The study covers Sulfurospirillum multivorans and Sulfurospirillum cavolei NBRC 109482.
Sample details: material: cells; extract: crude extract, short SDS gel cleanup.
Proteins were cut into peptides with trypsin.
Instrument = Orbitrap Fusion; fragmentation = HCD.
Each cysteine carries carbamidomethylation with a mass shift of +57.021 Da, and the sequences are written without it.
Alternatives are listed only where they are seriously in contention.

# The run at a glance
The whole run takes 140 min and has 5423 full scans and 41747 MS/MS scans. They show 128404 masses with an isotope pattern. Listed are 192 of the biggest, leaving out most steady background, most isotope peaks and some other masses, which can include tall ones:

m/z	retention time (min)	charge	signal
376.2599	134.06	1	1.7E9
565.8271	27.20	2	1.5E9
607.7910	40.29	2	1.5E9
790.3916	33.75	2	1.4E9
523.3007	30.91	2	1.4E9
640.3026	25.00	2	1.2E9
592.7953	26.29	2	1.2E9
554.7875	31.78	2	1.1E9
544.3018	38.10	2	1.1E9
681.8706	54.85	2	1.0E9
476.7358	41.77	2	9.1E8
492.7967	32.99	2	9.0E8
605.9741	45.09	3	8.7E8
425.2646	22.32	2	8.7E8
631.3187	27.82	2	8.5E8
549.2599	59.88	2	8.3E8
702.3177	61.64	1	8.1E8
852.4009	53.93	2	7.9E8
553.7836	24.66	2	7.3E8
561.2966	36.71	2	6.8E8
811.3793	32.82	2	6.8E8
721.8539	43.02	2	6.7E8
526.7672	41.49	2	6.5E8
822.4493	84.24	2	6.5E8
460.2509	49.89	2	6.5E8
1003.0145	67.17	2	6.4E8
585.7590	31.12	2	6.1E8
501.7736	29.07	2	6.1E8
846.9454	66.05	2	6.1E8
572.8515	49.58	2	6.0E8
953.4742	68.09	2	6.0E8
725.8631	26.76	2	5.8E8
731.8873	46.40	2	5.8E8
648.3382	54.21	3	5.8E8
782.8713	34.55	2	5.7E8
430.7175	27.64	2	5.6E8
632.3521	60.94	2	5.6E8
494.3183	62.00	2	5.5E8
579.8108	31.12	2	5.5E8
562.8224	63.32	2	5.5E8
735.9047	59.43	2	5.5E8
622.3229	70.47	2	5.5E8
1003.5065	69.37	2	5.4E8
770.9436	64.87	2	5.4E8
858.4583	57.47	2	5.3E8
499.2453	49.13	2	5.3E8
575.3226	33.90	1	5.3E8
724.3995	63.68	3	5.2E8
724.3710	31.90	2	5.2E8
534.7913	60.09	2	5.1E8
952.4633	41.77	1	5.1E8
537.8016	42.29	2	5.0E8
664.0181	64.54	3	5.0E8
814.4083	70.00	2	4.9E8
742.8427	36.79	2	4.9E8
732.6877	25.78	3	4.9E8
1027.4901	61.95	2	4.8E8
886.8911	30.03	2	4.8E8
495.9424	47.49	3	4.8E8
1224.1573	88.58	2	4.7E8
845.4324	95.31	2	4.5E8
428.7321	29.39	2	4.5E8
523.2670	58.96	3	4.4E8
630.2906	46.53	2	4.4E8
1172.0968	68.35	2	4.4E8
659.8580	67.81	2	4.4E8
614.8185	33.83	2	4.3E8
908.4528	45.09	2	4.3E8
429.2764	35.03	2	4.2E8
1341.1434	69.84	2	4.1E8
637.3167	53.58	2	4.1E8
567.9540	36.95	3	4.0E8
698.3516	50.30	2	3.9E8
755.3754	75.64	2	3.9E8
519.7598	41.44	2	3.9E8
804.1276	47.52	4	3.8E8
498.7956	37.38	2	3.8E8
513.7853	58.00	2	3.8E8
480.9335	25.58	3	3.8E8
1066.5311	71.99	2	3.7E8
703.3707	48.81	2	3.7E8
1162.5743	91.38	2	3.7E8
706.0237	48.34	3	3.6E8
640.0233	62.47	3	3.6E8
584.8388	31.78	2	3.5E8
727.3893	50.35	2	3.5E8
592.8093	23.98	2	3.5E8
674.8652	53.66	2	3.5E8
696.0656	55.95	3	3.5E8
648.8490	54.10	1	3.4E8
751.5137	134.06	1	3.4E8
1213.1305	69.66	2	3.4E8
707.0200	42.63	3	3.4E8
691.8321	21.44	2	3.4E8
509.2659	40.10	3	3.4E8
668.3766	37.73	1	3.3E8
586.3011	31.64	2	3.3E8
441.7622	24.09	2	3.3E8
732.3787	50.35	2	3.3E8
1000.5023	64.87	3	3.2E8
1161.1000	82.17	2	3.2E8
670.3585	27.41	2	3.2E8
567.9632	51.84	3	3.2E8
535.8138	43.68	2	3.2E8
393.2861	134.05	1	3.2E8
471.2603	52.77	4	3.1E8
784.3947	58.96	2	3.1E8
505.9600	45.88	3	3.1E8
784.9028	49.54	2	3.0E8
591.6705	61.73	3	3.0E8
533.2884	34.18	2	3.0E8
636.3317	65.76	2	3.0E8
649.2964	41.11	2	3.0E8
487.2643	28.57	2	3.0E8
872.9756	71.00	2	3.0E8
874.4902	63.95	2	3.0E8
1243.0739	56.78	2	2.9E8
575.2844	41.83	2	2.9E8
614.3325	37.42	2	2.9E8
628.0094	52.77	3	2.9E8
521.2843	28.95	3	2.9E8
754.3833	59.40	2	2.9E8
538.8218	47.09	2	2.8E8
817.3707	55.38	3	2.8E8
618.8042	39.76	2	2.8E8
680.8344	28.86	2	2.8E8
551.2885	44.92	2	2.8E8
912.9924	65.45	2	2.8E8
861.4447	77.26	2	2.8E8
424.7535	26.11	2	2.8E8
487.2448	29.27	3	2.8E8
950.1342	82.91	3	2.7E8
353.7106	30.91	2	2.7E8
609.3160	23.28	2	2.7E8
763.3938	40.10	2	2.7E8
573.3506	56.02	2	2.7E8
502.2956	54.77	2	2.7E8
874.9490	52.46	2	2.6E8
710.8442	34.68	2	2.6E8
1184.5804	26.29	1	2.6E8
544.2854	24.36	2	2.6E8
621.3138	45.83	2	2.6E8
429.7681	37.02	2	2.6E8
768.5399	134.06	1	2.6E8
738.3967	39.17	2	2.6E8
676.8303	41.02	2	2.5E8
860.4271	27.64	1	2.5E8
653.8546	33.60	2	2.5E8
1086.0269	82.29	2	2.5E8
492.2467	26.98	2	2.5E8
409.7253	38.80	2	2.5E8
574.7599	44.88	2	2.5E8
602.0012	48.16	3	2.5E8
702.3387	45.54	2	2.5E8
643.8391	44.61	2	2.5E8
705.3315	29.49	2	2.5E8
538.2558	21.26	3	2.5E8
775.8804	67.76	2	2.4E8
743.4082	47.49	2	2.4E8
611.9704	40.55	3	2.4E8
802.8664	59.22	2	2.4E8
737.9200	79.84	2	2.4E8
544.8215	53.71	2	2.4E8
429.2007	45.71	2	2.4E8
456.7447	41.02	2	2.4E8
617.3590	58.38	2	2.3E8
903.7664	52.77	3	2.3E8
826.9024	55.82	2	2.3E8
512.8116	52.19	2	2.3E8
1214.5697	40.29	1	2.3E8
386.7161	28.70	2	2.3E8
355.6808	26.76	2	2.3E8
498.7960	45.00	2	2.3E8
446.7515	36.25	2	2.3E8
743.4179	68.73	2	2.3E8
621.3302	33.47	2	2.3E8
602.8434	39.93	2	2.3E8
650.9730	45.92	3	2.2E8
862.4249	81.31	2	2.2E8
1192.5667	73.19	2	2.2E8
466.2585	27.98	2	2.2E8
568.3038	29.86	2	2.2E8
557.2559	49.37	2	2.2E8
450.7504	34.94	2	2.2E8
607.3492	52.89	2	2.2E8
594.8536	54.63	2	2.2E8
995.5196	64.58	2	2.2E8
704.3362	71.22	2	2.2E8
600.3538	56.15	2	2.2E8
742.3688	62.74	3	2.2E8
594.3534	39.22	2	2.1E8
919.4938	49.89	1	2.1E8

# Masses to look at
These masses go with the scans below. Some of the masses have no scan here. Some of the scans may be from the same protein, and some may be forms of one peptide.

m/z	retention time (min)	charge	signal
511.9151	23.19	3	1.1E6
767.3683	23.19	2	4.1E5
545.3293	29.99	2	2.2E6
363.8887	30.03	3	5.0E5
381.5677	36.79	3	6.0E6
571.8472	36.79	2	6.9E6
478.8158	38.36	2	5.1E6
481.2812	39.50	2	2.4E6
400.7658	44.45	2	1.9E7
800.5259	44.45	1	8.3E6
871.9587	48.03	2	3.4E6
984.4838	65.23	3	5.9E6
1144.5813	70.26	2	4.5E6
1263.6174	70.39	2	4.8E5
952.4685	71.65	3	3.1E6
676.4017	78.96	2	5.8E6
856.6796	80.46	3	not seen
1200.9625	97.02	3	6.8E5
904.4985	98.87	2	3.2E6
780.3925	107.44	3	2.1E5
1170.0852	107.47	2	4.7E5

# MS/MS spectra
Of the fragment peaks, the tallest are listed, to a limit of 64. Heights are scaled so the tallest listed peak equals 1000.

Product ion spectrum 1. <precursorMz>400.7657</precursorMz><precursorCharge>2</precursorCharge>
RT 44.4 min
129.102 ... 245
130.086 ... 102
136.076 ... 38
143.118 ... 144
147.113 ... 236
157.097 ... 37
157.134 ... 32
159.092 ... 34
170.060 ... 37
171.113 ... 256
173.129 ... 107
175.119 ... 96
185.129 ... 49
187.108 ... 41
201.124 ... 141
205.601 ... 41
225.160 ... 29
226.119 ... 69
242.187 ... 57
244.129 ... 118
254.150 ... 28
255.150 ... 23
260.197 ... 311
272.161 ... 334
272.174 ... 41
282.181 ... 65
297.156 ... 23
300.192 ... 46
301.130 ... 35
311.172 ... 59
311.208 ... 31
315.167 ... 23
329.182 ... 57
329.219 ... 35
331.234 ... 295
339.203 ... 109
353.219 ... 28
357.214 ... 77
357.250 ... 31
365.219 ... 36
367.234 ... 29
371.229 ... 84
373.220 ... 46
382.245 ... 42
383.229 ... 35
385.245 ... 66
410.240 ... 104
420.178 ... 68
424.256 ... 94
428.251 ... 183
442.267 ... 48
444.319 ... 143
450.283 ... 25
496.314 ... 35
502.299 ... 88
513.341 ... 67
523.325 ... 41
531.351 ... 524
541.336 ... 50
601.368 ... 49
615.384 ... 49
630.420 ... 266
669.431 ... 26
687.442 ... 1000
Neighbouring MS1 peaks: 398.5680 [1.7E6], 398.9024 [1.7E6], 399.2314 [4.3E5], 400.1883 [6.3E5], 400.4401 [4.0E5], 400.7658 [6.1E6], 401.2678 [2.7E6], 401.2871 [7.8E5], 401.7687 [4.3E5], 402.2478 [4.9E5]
Best candidate: LGVSLALK
Certainty: 99%
Runners-up: none close
Explained peaks: y_7 = 687.442; y_5 = 531.351; int SLA = 272.161; y_2 = 260.197; y_3 = 331.234; y_6 = 630.420; b_2 = 171.113; y_1-H2O = 129.102; y_1 = 147.113; a_2 = 143.118; y_4 = 444.319; int SL = 201.124; int GVS = 244.129; b_4-H2O = 339.203; int SL-CO = 173.129; y_1-NH3 = 130.086; int VSLA = 371.229; b_4 = 357.214; int GVS-H2O = 226.119; y_5-H2O = 513.341; int SLAL = 385.245; int VSL-H2O = 282.181; a_3 = 242.187; b_6 = 541.336; int LA = 185.129; int VSL = 300.192; int VS = 187.108; b_6-H2O = 523.325; int GV = 157.097; a_4 = 329.219; int LA-CO = 157.134; int SLA-H2O = 254.150; y_7-H2O = 669.431

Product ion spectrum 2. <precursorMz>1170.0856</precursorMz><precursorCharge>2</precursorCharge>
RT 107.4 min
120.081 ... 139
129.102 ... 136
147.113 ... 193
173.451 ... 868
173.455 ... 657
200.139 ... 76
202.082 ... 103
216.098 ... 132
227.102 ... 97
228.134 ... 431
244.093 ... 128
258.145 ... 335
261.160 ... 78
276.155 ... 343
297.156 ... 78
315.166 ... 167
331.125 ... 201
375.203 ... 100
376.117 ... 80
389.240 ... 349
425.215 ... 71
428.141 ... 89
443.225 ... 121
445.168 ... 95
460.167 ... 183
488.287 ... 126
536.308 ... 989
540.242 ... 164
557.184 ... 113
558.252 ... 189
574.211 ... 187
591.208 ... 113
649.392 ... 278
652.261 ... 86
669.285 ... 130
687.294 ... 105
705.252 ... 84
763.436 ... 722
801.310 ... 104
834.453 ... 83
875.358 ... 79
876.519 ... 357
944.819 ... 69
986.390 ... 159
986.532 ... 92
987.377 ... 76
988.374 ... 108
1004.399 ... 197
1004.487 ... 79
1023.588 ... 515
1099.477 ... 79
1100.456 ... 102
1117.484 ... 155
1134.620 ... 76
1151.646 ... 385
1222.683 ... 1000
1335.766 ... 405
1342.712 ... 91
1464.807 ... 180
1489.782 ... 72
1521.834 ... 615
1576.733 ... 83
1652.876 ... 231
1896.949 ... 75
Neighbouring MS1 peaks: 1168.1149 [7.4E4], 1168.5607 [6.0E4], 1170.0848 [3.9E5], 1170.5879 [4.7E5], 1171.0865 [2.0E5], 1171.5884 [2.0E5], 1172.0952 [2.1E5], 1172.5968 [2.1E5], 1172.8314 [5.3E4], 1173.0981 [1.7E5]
Best candidate: INSQDEMGEIAQFINIFIEK
Certainty: 99%
Runners-up: none close
Explained peaks: y_10 = 1222.683; y_4 = 536.308; y_6 = 763.436; y_13 = 1521.834; y_8 = 1023.588; b_2 = 228.134; y_11 = 1335.766; y_9 = 1151.646; y_7 = 876.519; y_3 = 389.240; y_2 = 276.155; y_2-H2O = 258.145; y_5 = 649.392; y_14 = 1652.876; int SQD = 331.125; b_9 = 1004.399; y_1 = 147.113; b_5 = 558.252; int SQDE = 460.167; y_12 = 1464.807; b_3 = 315.166; b_5-H2O = 540.242; b_9-H2O = 986.390; b_10 = 1117.484; immonium F = 120.081; y_1-H2O = 129.102; int SQ = 216.098; b_6-H2O = 669.285; int QD = 244.093; int FINI = 488.287; b_4 = 443.225; b_6 = 687.294; b_7-NH3 = 801.310; int NS = 202.082; b_10-NH3 = 1100.456; int FIN = 375.203; int NSQD = 445.168; b_14 = 1576.733; int DEM = 376.117; y_17-NH3²⁺ = 1004.487; b_10-H2O = 1099.477; b_8 = 875.358; int FI = 261.160; b_3-H2O = 297.156; b_9-NH3 = 987.377; a_2 = 200.139; y_9-NH3 = 1134.620; y_16 = 1896.949; b_4-H2O = 425.215

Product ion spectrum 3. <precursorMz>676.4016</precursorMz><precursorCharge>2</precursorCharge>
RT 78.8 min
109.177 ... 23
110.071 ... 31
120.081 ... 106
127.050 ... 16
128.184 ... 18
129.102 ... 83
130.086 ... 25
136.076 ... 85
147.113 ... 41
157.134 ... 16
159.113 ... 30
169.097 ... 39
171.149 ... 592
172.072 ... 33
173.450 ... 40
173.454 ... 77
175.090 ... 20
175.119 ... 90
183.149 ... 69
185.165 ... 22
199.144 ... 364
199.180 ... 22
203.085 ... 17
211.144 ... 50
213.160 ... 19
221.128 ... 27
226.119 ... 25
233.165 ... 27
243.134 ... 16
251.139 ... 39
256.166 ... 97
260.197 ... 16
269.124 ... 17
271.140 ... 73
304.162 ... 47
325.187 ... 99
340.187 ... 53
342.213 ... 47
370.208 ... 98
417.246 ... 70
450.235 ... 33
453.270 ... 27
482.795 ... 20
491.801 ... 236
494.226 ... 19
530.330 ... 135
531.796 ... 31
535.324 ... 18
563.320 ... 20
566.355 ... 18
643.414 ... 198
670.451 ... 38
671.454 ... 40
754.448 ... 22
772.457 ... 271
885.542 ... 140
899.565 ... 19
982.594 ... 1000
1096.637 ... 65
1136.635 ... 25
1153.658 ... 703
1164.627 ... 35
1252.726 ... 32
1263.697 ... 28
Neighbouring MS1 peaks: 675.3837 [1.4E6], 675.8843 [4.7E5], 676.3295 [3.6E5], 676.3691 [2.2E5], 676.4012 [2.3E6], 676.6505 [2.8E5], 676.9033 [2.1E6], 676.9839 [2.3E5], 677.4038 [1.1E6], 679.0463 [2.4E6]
Best candidate: VVGNPLEILLER
Certainty: 99%
Runners-up: none close
Explained peaks: y_8 = 982.594; y_10 = 1153.658; a_2 = 171.149; b_2 = 199.144; y_6 = 772.457; y_8²⁺ = 491.801; y_5 = 643.414; y_7 = 885.542; y_4 = 530.330; int NPL = 325.187; b_4 = 370.208; b_3 = 256.166; y_1 = 175.119; int VGN = 271.140; y_3 = 417.246; int PL-CO = 183.149; y_9 = 1096.637; int PLE = 340.187; int PL = 211.144; a_4 = 342.213; y_2 = 304.162; int GN = 172.072; b_5-NH3 = 450.235; y_11 = 1252.726; int PLEI = 453.270; y_10-NH3 = 1136.635; y_6-H2O = 754.448; y_8-H2O²⁺ = 482.795; b_6-NH3 = 563.320; int PLEIL = 566.355; int GNP = 269.124; int LE = 243.134

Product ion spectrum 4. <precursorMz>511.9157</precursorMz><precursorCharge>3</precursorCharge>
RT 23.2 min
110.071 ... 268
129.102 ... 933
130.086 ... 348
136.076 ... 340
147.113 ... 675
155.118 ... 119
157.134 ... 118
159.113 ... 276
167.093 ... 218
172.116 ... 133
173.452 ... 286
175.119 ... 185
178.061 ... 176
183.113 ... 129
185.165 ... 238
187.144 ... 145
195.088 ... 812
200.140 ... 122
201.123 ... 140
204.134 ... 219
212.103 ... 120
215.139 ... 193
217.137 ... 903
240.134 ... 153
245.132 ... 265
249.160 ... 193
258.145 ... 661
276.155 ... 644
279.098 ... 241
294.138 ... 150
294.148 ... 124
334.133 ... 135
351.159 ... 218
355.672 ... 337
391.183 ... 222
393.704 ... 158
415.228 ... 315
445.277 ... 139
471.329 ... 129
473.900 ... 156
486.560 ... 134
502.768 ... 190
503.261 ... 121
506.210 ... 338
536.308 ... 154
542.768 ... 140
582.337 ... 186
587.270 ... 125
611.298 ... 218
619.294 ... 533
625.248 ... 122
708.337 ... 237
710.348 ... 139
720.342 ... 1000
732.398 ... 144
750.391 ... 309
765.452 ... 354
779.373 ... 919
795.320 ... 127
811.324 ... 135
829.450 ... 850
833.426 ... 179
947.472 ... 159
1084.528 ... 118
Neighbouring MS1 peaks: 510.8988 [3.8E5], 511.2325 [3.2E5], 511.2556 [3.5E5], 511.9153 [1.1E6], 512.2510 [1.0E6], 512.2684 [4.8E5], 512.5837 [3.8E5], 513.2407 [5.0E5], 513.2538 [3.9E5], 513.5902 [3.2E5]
Best candidate: NPTHHNITLDDEK
Certainty: 99%
Runners-up: none close
Explained peaks: y_6 = 720.342; y_1-H2O = 129.102; y_1 = 147.113; y_2-H2O = 258.145; y_2 = 276.155; y_5 = 619.294; y_1-NH3 = 130.086; y_4 = 506.210; immonium H = 110.071; y_3 = 391.183; y_10²⁺ = 611.298; b_6²⁺ = 351.159; y_7 = 833.426; y_8 = 947.472; y_12³⁺ = 473.900; b_5²⁺ = 294.138; y_9²⁺ = 542.768; y_12²⁺ = 710.348; b_5 = 587.270; b_2 = 212.103; y_9 = 1084.528

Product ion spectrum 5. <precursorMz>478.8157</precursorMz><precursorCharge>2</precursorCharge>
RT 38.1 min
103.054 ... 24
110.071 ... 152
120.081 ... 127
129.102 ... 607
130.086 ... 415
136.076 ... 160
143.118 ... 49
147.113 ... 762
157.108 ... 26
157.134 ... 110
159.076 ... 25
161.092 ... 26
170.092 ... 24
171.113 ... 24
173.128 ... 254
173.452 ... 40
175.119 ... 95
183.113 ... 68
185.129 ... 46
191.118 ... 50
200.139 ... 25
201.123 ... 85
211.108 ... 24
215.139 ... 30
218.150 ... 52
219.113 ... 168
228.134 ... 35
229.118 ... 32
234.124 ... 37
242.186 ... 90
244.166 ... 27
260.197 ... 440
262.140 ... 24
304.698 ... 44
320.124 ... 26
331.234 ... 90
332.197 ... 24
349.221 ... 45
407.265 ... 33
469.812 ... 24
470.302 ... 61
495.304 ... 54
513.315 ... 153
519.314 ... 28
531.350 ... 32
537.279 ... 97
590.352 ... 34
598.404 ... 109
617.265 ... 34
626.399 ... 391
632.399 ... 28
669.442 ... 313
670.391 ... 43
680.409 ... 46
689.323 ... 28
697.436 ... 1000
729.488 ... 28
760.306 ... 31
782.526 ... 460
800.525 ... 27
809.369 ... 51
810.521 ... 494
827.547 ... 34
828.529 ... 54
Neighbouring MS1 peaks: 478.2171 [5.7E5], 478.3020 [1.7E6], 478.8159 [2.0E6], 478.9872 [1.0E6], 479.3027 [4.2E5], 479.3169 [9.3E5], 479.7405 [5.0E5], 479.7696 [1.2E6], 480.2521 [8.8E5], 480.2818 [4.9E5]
Relative to scan 1, this peptide measures about 156.10 Da heavier. Recurring here: that scan's y_1, y_2, y_3 and y_5. Shifted by that mass: scan 1's b_4 to 513.315 (b_5 here), b_6 to 697.436 (b_7 here).
Best candidate: RLGVSLALK
Certainty: 99%
Runners-up: none close
Explained peaks: b_7 = 697.436; y_1 = 147.113; y_1-H2O = 129.102; b_8 = 810.521; a_8 = 782.526; y_2 = 260.197; y_1-NH3 = 130.086; b_6 = 626.399; a_7 = 669.442; int SL-CO = 173.128; b_5 = 513.315; int LA-CO = 157.134; a_6 = 598.404; y_3 = 331.234; y_2-H2O = 242.186; int SL = 201.123; int SL-H2O = 183.113; prec-NH3²⁺ = 470.302; b_5-H2O = 495.304; int LG-CO = 143.118; b_7-NH3 = 680.409; int LA = 185.129; b_7²⁺ = 349.221; b_6-H2O²⁺ = 304.698; y_5 = 531.350; y_8 = 800.525; int LG = 171.113; prec-H2O²⁺ = 469.812

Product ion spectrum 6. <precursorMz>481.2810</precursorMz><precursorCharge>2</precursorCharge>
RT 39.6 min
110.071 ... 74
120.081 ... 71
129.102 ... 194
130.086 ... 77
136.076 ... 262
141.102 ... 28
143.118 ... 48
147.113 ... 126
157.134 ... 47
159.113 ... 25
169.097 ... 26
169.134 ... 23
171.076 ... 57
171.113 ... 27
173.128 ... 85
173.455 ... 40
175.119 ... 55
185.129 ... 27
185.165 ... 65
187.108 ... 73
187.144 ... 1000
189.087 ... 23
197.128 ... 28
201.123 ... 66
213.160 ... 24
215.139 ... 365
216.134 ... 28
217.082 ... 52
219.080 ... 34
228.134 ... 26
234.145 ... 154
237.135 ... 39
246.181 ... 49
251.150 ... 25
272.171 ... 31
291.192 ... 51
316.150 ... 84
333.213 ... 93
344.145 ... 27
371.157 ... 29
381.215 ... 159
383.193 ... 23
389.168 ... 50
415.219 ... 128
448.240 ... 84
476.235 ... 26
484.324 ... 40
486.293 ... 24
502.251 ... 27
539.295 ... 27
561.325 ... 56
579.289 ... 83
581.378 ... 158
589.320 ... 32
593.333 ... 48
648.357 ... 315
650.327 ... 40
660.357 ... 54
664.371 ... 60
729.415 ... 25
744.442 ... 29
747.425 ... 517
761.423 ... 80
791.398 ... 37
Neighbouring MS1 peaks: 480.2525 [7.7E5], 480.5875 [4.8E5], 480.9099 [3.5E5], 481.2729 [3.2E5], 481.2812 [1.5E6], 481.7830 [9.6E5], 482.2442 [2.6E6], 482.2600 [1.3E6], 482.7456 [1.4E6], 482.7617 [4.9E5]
Best candidate: TLVSIDVSK
Certainty: 99%
Runners-up: none close
Explained peaks: a_2 = 187.144; y_7 = 747.425; b_2 = 215.139; y_6 = 648.357; y_1-H2O = 129.102; y_2 = 234.145; int VSID = 415.219; y_1 = 147.113; y_3 = 333.213; int SI-CO = 173.128; int SID = 316.150; y_4 = 448.240; y_1-NH3 = 130.086; int VS = 187.108; int SI = 201.123; int LV-CO = 185.165; y_5 = 561.325; b_2-H2O = 197.128; y_2-H2O = 216.134; int VS-H2O = 169.097; y_7-H2O = 729.415; int VS-CO = 159.113; int LV = 213.160

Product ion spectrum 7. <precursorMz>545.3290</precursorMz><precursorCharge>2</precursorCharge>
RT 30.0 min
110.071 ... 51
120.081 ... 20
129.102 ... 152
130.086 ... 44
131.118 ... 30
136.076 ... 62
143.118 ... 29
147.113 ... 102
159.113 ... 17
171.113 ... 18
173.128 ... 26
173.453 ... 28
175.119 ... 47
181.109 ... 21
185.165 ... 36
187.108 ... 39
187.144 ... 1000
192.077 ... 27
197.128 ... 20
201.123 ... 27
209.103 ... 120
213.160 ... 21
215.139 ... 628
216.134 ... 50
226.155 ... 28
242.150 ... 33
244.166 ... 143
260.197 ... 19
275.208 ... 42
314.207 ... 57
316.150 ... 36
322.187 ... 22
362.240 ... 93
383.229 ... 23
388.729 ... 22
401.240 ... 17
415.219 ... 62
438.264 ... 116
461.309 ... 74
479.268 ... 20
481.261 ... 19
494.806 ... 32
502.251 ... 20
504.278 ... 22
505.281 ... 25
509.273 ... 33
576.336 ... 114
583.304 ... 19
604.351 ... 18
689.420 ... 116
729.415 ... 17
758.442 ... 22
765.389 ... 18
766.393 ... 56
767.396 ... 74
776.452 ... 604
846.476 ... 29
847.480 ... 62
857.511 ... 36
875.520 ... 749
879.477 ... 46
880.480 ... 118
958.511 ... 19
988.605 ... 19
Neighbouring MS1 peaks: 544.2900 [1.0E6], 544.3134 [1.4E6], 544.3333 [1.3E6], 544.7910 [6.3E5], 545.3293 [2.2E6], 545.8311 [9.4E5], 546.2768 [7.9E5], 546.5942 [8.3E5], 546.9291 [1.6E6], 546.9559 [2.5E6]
Compared with scan 6, the neutral mass is about 128.10 Da heavier. The peaks in common include scan 6's b_2 and y_1. Shifted by that mass: that scan's y_2 to 362.240 (y_3 here), y_3 to 461.309 (y_4 here), y_4 to 576.336 (y_5 here), y_5 to 689.420 (y_6 here), y_6 to 776.452 (y_7 here).
Best candidate: TLVSIDVSKK
Certainty: 99%
Runners-up: none close
Explained peaks: a_2 = 187.144; y_8 = 875.520; b_2 = 215.139; y_7 = 776.452; y_1-H2O = 129.102; y_6 = 689.420; y_8²⁺ = 438.264; y_5 = 576.336; y_1 = 147.113; y_3 = 362.240; y_4 = 461.309; int VSID = 415.219; b_3 = 314.207; int SK = 216.134; y_1-NH3 = 130.086; y_2 = 275.208; int VS = 187.108; int LV-CO = 185.165; int SID = 316.150; y_8-H2O = 857.511; y_9²⁺ = 494.806; int SI = 201.123; int SI-CO = 173.128; b_4-H2O = 383.229; y_7-H2O = 758.442; y_7²⁺ = 388.729; int LV = 213.160; b_2-H2O = 197.128; y_9 = 988.605; b_4 = 401.240; int VS-CO = 159.113

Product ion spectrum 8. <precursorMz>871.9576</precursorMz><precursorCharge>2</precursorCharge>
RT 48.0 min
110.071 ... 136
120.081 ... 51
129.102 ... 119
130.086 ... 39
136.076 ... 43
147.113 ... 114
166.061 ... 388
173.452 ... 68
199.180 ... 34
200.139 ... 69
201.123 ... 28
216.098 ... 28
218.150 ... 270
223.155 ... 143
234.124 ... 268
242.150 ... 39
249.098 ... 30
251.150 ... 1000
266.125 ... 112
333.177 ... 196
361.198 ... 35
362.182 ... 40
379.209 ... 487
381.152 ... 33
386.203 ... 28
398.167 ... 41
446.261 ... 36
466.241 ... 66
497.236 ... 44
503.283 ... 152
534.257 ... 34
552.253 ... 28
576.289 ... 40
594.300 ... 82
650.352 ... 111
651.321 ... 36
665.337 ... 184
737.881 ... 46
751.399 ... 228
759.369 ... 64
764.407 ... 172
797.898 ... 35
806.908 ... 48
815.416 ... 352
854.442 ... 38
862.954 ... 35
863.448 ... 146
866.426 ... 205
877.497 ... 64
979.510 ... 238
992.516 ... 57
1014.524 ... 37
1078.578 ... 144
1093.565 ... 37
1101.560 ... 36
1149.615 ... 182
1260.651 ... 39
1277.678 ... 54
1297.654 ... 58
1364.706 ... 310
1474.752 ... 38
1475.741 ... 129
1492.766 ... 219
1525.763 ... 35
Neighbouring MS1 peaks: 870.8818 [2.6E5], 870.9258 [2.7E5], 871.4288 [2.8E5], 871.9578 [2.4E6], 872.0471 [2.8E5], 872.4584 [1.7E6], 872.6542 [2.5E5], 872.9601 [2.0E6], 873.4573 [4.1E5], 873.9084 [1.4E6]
Best candidate: IHQSQAVIDTFGIDAK
Certainty: 99%
Runners-up: none close
Explained peaks: b_2 = 251.150; b_3 = 379.209; y_15²⁺ = 815.416; y_13 = 1364.706; y_2 = 218.150; y_9 = 979.510; y_7 = 751.399; y_14 = 1492.766; y_8 = 866.426; y_3 = 333.177; b_6 = 665.337; y_11 = 1149.615; b_7 = 764.407; y_5 = 503.283; prec-NH3²⁺ = 863.448; y_10 = 1078.578; a_2 = 223.155; immonium H = 110.071; y_14-NH3 = 1475.741; y_1-H2O = 129.102; y_1 = 147.113; int HQ = 266.125; y_6 = 650.352; b_5 = 594.300; y_2-H2O = 200.139; b_4 = 466.241; b_8 = 877.497; b_12 = 1297.654; b_9 = 992.516; y_12 = 1277.678; immonium F = 120.081; y_15-NH3²⁺ = 806.908; y_14-H2O²⁺ = 737.881; b_5-H2O = 576.289; b_3-NH3 = 362.182; y_12-NH3 = 1260.651; y_1-NH3 = 130.086; y_14-H2O = 1474.752; b_10 = 1093.565; y_4 = 446.261; b_14 = 1525.763; b_3-H2O = 361.198; prec-H2O²⁺ = 862.954; int SQAV = 386.203; y_2-NH3 = 201.123; int QS = 216.098

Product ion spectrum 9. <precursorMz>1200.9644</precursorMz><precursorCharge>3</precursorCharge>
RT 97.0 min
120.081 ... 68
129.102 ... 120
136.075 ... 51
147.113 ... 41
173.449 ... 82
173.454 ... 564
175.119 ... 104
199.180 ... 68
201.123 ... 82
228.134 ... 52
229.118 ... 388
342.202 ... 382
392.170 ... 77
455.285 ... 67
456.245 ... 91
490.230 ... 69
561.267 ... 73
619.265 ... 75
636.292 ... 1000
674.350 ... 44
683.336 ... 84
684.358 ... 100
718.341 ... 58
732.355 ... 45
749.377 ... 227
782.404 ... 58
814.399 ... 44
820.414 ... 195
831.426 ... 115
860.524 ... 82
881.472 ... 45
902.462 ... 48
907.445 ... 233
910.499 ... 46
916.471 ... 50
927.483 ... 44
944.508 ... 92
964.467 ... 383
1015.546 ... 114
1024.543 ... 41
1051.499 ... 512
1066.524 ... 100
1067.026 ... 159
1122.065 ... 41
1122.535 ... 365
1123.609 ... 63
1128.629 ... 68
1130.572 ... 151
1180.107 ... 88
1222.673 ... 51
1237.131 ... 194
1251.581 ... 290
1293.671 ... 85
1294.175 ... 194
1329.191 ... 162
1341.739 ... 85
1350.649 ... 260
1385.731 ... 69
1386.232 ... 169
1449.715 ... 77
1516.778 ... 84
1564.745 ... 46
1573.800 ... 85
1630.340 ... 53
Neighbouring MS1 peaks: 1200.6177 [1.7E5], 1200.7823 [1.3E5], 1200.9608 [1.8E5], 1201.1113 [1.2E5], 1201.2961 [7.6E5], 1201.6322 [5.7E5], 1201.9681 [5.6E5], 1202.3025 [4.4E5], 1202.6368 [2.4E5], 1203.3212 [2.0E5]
Best candidate: VEIINDFLAINVKPGATIQDVVEASGSALPFGCR
Certainty: 99%
Runners-up: none close
Explained peaks: y_5 = 636.292; y_10 = 1051.499; b_2 = 229.118; y_9 = 964.467; b_3 = 342.202; y_11 = 1122.535; y_12 = 1251.581; y_13 = 1350.649; y_8 = 907.445; y_6 = 749.377; y_7 = 820.414; y_25²⁺ M+1 = 1294.175; y_24²⁺ = 1237.131; y_27²⁺ M+1 = 1386.232; y_26²⁺ = 1329.191; y_21²⁺ M+1 = 1067.026; y_22²⁺ = 1130.572; b_7 = 831.426; b_9 = 1015.546; y_1 = 175.119; b_6 = 684.358; y_21²⁺ = 1066.524; b_8 = 944.508; int IIND = 456.245; y_23²⁺ = 1180.107; y_25²⁺ = 1293.671; b_12 = 1341.739; y_30²⁺ = 1573.800; y_29²⁺ = 1516.778; a_2 = 201.123; y_3 = 392.170; y_14 = 1449.715; y_5-NH3 = 619.265; int INDF = 490.230; y_27²⁺ = 1385.731; immonium F = 120.081; b_10 = 1128.629; b_4 = 455.285; y_31²⁺ = 1630.340; int IN = 228.134; y_15 = 1564.745; y_6-NH3 = 732.355; b_8-NH3 = 927.483; b_7-NH3 = 814.399; y_22-NH3²⁺ = 1122.065

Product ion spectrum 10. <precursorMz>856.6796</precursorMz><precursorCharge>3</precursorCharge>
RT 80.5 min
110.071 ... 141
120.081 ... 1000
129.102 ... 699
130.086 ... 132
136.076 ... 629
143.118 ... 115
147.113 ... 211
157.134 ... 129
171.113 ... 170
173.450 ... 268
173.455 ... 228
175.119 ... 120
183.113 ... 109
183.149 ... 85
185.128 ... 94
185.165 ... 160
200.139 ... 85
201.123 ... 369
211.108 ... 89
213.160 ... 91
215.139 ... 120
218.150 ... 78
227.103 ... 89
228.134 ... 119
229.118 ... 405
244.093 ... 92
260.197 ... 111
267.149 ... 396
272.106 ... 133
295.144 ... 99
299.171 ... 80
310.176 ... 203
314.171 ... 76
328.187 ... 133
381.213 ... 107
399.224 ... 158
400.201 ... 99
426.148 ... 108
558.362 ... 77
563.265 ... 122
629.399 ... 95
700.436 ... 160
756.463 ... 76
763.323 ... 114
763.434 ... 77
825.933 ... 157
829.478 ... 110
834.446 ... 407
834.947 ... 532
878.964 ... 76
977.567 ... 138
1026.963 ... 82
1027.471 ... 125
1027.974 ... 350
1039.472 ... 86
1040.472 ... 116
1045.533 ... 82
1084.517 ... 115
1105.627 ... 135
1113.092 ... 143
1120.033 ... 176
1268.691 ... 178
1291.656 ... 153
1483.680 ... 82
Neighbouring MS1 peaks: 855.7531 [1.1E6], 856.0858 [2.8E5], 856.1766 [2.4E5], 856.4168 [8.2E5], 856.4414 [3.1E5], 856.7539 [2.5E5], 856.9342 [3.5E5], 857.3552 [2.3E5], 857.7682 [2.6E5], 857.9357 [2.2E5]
Best candidate: unidentified

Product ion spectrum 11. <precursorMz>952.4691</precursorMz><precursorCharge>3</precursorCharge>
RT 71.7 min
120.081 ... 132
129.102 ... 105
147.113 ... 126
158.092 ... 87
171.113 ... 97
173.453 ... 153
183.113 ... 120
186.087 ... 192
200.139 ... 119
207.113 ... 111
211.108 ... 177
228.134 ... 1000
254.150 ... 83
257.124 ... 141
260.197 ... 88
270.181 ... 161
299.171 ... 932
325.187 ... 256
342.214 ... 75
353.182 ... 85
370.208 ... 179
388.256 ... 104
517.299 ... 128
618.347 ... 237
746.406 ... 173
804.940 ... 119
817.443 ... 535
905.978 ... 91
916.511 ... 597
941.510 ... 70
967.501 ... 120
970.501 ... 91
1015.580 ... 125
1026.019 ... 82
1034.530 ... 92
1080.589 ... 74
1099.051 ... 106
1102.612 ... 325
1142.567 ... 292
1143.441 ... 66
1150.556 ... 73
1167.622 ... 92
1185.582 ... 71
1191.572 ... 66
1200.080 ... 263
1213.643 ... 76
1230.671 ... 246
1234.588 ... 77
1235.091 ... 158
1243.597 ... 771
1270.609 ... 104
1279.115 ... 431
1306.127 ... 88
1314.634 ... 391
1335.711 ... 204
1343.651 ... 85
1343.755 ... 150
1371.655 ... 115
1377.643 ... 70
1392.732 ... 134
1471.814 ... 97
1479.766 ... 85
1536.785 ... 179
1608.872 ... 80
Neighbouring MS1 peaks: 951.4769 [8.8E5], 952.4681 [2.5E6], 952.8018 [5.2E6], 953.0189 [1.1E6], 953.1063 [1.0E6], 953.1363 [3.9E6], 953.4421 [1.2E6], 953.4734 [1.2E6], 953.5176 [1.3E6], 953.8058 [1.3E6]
Best candidate: INAASDSEQEMAHQIQSVVAQTEQIK
Certainty: 99%
Runners-up: none close
Explained peaks: b_2 = 228.134; b_3 = 299.171; y_22²⁺ = 1243.597; y_8 = 916.511; y_7 = 817.443; y_23²⁺ = 1279.115; y_24²⁺ = 1314.634; y_10 = 1102.612; y_20²⁺ = 1142.567; y_21²⁺ = 1200.080; y_11 = 1230.671; y_5 = 618.347; int NA = 186.087; b_4 = 370.208; b_2-NH3 = 211.108; y_6 = 746.406; int VVA = 270.181; y_22-NH3²⁺ = 1235.091; y_12 = 1343.755; int NAA = 257.124; y_4 = 517.299; y_1 = 147.113; y_9 = 1015.580; y_14²⁺ = 804.940; a_2 = 200.139; y_25²⁺ = 1371.655; y_19²⁺ = 1099.051; y_1-H2O = 129.102; y_3 = 388.256; y_23-NH3²⁺ = 1270.609; y_13 = 1471.814; int VA = 171.113; y_18²⁺ = 1034.530; y_16²⁺ = 905.978; y_17²⁺ = 970.501; y_2 = 260.197; y_24-NH3²⁺ = 1306.127; int NA-CO = 158.092; b_4-NH3 = 353.182; y_18-NH3²⁺ = 1026.019; y_14 = 1608.872; y_11-NH3 = 1213.643; a_4 = 342.214; y_21-NH3²⁺ = 1191.572

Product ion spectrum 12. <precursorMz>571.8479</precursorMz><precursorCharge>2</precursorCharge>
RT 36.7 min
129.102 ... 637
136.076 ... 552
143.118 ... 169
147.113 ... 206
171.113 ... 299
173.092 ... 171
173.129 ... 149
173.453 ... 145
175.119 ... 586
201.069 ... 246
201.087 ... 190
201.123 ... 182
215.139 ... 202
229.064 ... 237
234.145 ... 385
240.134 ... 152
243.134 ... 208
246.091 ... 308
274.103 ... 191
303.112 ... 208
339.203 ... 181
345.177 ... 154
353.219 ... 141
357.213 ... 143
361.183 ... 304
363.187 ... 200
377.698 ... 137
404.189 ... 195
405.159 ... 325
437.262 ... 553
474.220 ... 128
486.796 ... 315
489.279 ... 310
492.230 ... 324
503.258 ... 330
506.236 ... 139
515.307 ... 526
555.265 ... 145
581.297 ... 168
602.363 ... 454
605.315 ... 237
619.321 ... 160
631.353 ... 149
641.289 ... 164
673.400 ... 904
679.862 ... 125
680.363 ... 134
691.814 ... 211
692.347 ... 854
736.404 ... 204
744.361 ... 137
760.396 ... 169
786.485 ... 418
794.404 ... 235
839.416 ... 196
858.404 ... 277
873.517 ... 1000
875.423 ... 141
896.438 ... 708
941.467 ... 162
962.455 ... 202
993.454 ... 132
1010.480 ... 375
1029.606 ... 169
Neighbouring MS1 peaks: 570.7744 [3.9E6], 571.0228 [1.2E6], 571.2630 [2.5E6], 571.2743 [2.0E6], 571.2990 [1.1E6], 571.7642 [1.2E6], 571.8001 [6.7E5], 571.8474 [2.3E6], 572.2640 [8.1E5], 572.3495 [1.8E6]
Against scan 1, this peptide measures about 342.16 Da heavier. The peaks in common include that scan's b_2 and b_4. Moved by the same mass: scan 1's y_1 to 489.279 (y_4 here), y_2 to 602.363 (y_5 here), y_3 to 673.400 (y_6 here), y_4 to 786.485 (y_7 here), y_5 to 873.517 (y_8 here).
Best candidate: LGVSLALKGER
Certainty: 99%
Runners-up: none close
Explained peaks: y_8 = 873.517; y_6 = 673.400; y_1 = 175.119; y_8²⁺ = 437.262; y_10²⁺ = 515.307; y_5 = 602.363; y_7 = 786.485; y_9²⁺ = 486.796; y_4 = 489.279; y_3 = 361.183; b_2 = 171.113; b_4-H2O = 339.203; a_2 = 143.118; y_10 = 1029.606; b_4 = 357.213

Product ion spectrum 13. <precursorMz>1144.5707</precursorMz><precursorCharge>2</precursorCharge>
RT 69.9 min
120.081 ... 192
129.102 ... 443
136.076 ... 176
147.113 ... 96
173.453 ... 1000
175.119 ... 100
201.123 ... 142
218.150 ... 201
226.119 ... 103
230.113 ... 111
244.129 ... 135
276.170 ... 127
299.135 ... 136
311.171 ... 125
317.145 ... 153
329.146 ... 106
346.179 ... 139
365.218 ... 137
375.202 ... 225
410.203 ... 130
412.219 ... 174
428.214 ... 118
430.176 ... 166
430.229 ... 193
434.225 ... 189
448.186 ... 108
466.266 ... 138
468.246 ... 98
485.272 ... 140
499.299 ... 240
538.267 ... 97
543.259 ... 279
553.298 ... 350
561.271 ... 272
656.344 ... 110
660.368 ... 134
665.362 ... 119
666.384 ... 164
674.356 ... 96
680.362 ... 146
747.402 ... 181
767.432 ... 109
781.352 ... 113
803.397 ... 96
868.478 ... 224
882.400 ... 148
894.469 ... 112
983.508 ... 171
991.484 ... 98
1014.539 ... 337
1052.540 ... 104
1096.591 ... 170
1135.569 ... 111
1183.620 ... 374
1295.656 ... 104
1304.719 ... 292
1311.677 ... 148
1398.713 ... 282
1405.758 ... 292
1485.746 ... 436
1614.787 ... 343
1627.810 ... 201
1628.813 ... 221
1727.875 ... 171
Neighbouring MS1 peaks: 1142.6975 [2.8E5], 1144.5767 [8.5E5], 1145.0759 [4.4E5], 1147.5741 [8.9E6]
Best candidate: ISQTMLESSQSLDTTLSTFKA
Certainty: 99%
Runners-up: none close
Explained peaks: y_14 = 1485.746; y_11 = 1183.620; y_5 = 553.298; y_15 = 1614.787; y_13 = 1398.713; b_5-H2O = 543.259; b_5 = 561.271; y_8 = 868.478; y_2 = 218.150; b_4 = 430.229; immonium F = 120.081; b_4-H2O = 412.219; y_9 = 983.508; y_16 = 1727.875; y_10 = 1096.591; y_6 = 666.384; int SQT = 317.145; y_12 = 1311.677; b_2 = 201.123; int TML = 346.179; y_4 = 466.266; y_3 = 365.218; int SQT-H2O = 299.135; int FK = 276.170; b_3-H2O = 311.171; prec-H2O²⁺ = 1135.569; int QT = 230.113; y_12²⁺ = 656.344; y_7 = 767.432; int SQTM = 448.186; b_7 = 803.397; b_6 = 674.356
Probable co-eluting peptide: FFDKNETPSTIDVIFVTADK, charge 2, m/z 1144.08; its peaks: y_1 = 147.113; y_4 = 434.225; b_4 = 538.267; y_6 = 680.362; b_6 = 781.352; b_7 = 882.400; y_13 = 1405.758

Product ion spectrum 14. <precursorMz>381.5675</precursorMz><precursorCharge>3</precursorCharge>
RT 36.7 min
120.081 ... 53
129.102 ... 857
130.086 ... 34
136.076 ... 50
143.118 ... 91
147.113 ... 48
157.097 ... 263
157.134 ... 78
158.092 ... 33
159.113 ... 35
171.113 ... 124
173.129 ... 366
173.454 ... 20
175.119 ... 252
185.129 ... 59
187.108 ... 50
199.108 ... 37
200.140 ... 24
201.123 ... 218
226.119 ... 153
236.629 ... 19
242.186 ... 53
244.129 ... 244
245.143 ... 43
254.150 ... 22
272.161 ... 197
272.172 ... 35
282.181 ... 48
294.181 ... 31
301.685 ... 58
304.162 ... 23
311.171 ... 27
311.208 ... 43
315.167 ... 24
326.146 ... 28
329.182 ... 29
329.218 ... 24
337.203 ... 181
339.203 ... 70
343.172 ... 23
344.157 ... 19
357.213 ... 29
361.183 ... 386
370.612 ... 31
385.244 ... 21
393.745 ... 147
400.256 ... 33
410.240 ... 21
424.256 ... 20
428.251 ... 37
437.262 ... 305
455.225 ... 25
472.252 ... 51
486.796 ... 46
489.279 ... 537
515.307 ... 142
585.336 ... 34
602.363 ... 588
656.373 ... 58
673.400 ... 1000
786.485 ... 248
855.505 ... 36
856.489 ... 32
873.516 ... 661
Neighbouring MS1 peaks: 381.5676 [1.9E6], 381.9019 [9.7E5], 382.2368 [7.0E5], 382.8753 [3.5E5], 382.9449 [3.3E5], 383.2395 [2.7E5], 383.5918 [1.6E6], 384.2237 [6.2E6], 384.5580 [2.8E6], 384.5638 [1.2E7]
Same neutral mass as scan 12, at another charge and at about the same time. Shared peaks include that scan's y_4, y_5, y_6, y_7, y_8, y_8²⁺, y_9²⁺ and y_10²⁺.
Best candidate: LGVSLALKGER
Certainty: 99%
Runners-up: none close
Explained peaks: y_6 = 673.400; int GV-CO = 129.102; y_8 = 873.516; y_5 = 602.363; y_4 = 489.279; y_3 = 361.183; int SL-CO = 173.129; y_8²⁺ = 437.262; int GV = 157.097; y_1 = 175.119; y_7 = 786.485; int GVS = 244.129; int SL = 201.123; int SLA = 272.161; y_6²⁺ = 337.203; int GVS-H2O = 226.119; y_7²⁺ = 393.745; y_10²⁺ = 515.307; b_2 = 171.113; a_2 = 143.118; int LA-CO = 157.134; b_4-H2O = 339.203; int LA = 185.129; y_6-NH3 = 656.373; y_5²⁺ = 301.685; a_3 = 242.186; y_4-NH3 = 472.252; int VS = 187.108; y_9²⁺ = 486.796; y_4²⁺ = 245.143; int LKGE = 428.251; y_8-H2O = 855.505; int VS-CO = 159.113; y_5-NH3 = 585.336; y_1-NH3 = 158.092; y_8-NH3 = 856.489; b_4 = 357.213; a_4 = 329.218; int KGE = 315.167; y_3-H2O = 343.172; y_2 = 304.162; int SLA-H2O = 254.150; int SLAL = 385.244; y_3-NH3 = 344.157; y_4-NH3²⁺ = 236.629

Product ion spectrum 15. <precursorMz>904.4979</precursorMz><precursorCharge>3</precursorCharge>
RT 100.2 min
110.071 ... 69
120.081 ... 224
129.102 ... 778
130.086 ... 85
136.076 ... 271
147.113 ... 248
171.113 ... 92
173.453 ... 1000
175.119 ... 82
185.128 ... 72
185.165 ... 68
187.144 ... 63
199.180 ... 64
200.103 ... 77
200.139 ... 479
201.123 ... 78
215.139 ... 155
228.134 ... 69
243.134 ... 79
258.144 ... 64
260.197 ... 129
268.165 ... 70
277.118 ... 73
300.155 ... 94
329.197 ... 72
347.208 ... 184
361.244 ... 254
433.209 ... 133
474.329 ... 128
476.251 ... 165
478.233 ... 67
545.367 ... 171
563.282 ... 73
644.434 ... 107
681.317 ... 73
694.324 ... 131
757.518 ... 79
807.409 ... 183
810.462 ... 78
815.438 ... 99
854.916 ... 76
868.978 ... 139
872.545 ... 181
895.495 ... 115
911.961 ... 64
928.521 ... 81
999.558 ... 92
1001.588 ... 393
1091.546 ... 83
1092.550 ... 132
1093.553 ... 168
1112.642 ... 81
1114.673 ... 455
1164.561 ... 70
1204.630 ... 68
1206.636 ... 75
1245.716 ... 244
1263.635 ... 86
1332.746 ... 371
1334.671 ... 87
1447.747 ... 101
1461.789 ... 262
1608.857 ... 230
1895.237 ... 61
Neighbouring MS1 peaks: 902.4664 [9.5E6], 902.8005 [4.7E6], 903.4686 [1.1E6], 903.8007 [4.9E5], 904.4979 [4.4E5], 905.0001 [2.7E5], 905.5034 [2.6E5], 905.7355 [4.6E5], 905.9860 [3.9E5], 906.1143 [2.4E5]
Best candidate: GVLAM[Oxidation]IKDIADQTNLLALNAAIEAAR
Certainty: 60%
Runners-up: none close
Explained peaks: a_2 = 129.102; y_8 = 815.438; y_10 = 999.558; y_1 = 175.119; y_11 = 1112.642; y_9 = 928.521

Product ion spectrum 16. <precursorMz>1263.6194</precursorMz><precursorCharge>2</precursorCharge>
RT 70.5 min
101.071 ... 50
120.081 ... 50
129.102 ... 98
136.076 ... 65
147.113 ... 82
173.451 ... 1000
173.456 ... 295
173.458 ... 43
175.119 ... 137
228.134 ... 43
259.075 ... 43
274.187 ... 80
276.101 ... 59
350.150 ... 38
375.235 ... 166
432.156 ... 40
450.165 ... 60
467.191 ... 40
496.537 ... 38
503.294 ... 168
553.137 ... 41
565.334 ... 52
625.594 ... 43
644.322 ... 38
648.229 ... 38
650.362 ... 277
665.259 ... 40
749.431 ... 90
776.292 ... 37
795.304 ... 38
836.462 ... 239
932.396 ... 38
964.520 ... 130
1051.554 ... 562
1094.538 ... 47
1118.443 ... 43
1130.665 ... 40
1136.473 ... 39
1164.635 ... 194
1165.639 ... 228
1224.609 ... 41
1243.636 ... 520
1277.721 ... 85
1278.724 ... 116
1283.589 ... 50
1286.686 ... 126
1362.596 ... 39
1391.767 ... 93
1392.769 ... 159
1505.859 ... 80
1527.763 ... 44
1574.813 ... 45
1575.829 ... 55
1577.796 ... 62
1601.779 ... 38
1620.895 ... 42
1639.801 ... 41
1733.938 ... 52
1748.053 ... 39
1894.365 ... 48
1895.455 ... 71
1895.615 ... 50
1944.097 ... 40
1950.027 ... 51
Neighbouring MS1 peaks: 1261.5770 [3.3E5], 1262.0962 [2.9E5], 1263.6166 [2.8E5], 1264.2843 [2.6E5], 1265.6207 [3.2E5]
Best candidate: SSQM[Oxidation]QSENNLNLLSQSVFQTVR
Certainty: 99%
Runners-up: none close
Explained peaks: y_9 = 1051.554; y_5 = 650.362; y_7 = 836.462; y_10 M+1 = 1165.639; y_10 = 1164.635; y_4 = 503.294; y_3 = 375.235; y_1 = 175.119; y_8 = 964.520; y_11 M+1 = 1278.724; y_12 = 1391.767; y_6 = 749.431; y_11 = 1277.721; y_2 = 274.187; b_4 = 450.165; immonium Q = 101.071; immonium F = 120.081; b_10-NH3 = 1118.443; b_6 = 665.259; b_4-H2O = 432.156; b_12 = 1362.596; b_6-NH3 = 648.229; b_7-H2O = 776.292

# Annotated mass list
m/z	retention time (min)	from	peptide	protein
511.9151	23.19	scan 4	NPTHHNITLDDEK	Methyl-accepting chemotaxis protein (A0AA86E052)
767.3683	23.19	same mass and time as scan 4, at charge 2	NPTHHNITLDDEK	Methyl-accepting chemotaxis protein (A0AA86E052)
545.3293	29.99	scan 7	TLVSIDVSKK	Methyl-accepting chemotaxis protein (A0AA86E052)
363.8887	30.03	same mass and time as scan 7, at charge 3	TLVSIDVSKK	Methyl-accepting chemotaxis protein (A0AA86E052)
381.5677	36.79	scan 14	LGVSLALKGER	rpsD
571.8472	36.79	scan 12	LGVSLALKGER	rpsD
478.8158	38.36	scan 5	RLGVSLALK	rpsD
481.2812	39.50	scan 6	TLVSIDVSK	Methyl-accepting chemotaxis protein (A0AA86E052)
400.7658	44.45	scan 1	LGVSLALK	rpsD
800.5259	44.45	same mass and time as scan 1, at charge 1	LGVSLALK	rpsD
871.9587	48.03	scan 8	IHQSQAVIDTFGIDAK	Methyl-accepting chemotaxis protein (A0AA86E052)
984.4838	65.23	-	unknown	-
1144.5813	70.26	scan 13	ISQTMLESSQSLDTTLSTFKA	Methyl-accepting chemotaxis protein (A0AA86E052)
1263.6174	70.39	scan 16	SSQM[Oxidation]QSENNLNLLSQSVFQTVR	Methyl-accepting chemotaxis protein (A0AA86E052)
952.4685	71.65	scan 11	INAASDSEQEMAHQIQSVVAQTEQIK	Methyl-accepting chemotaxis protein (A0AA86E052)
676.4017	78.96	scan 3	VVGNPLEILLER	Methyl-accepting chemotaxis protein (A0AA86E052)
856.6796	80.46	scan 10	unknown	-
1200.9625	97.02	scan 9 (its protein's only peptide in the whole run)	VEIINDFLAINVKPGATIQDVVEASGSALPFGCR	Ferredoxin (A0AA86AKY1) (rests on one peptide)
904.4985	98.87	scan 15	GVLAM[Oxidation]IKDIADQTNLLALNAAIEAAR (uncertain)	Methyl-accepting chemotaxis protein (A0AA86E052), if the peptide is right
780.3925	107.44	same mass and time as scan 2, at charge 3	INSQDEMGEIAQFINIFIEK	Methyl-accepting chemotaxis protein (A0AA86E052)
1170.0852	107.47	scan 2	INSQDEMGEIAQFINIFIEK	Methyl-accepting chemotaxis protein (A0AA86E052)

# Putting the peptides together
- Scans 1, 5, 12 and 14: 3 peptides of Small ribosomal subunit protein uS4 (rpsD, A0AA86E0M6). These scans cover residues 14-25 of its 208 residues.
- Scans 2, 3, 4, 6, 7, 8, 11, 13 and 16: 9 peptides of Methyl-accepting chemotaxis protein (SMUL_2050, A0AA86E052). These scans cover residues 35-56, 85-100, 113-125, 199-210, 227-246, 335-360, 461-470 and 509-529 of its 529 residues. Scan 15 may belong here too.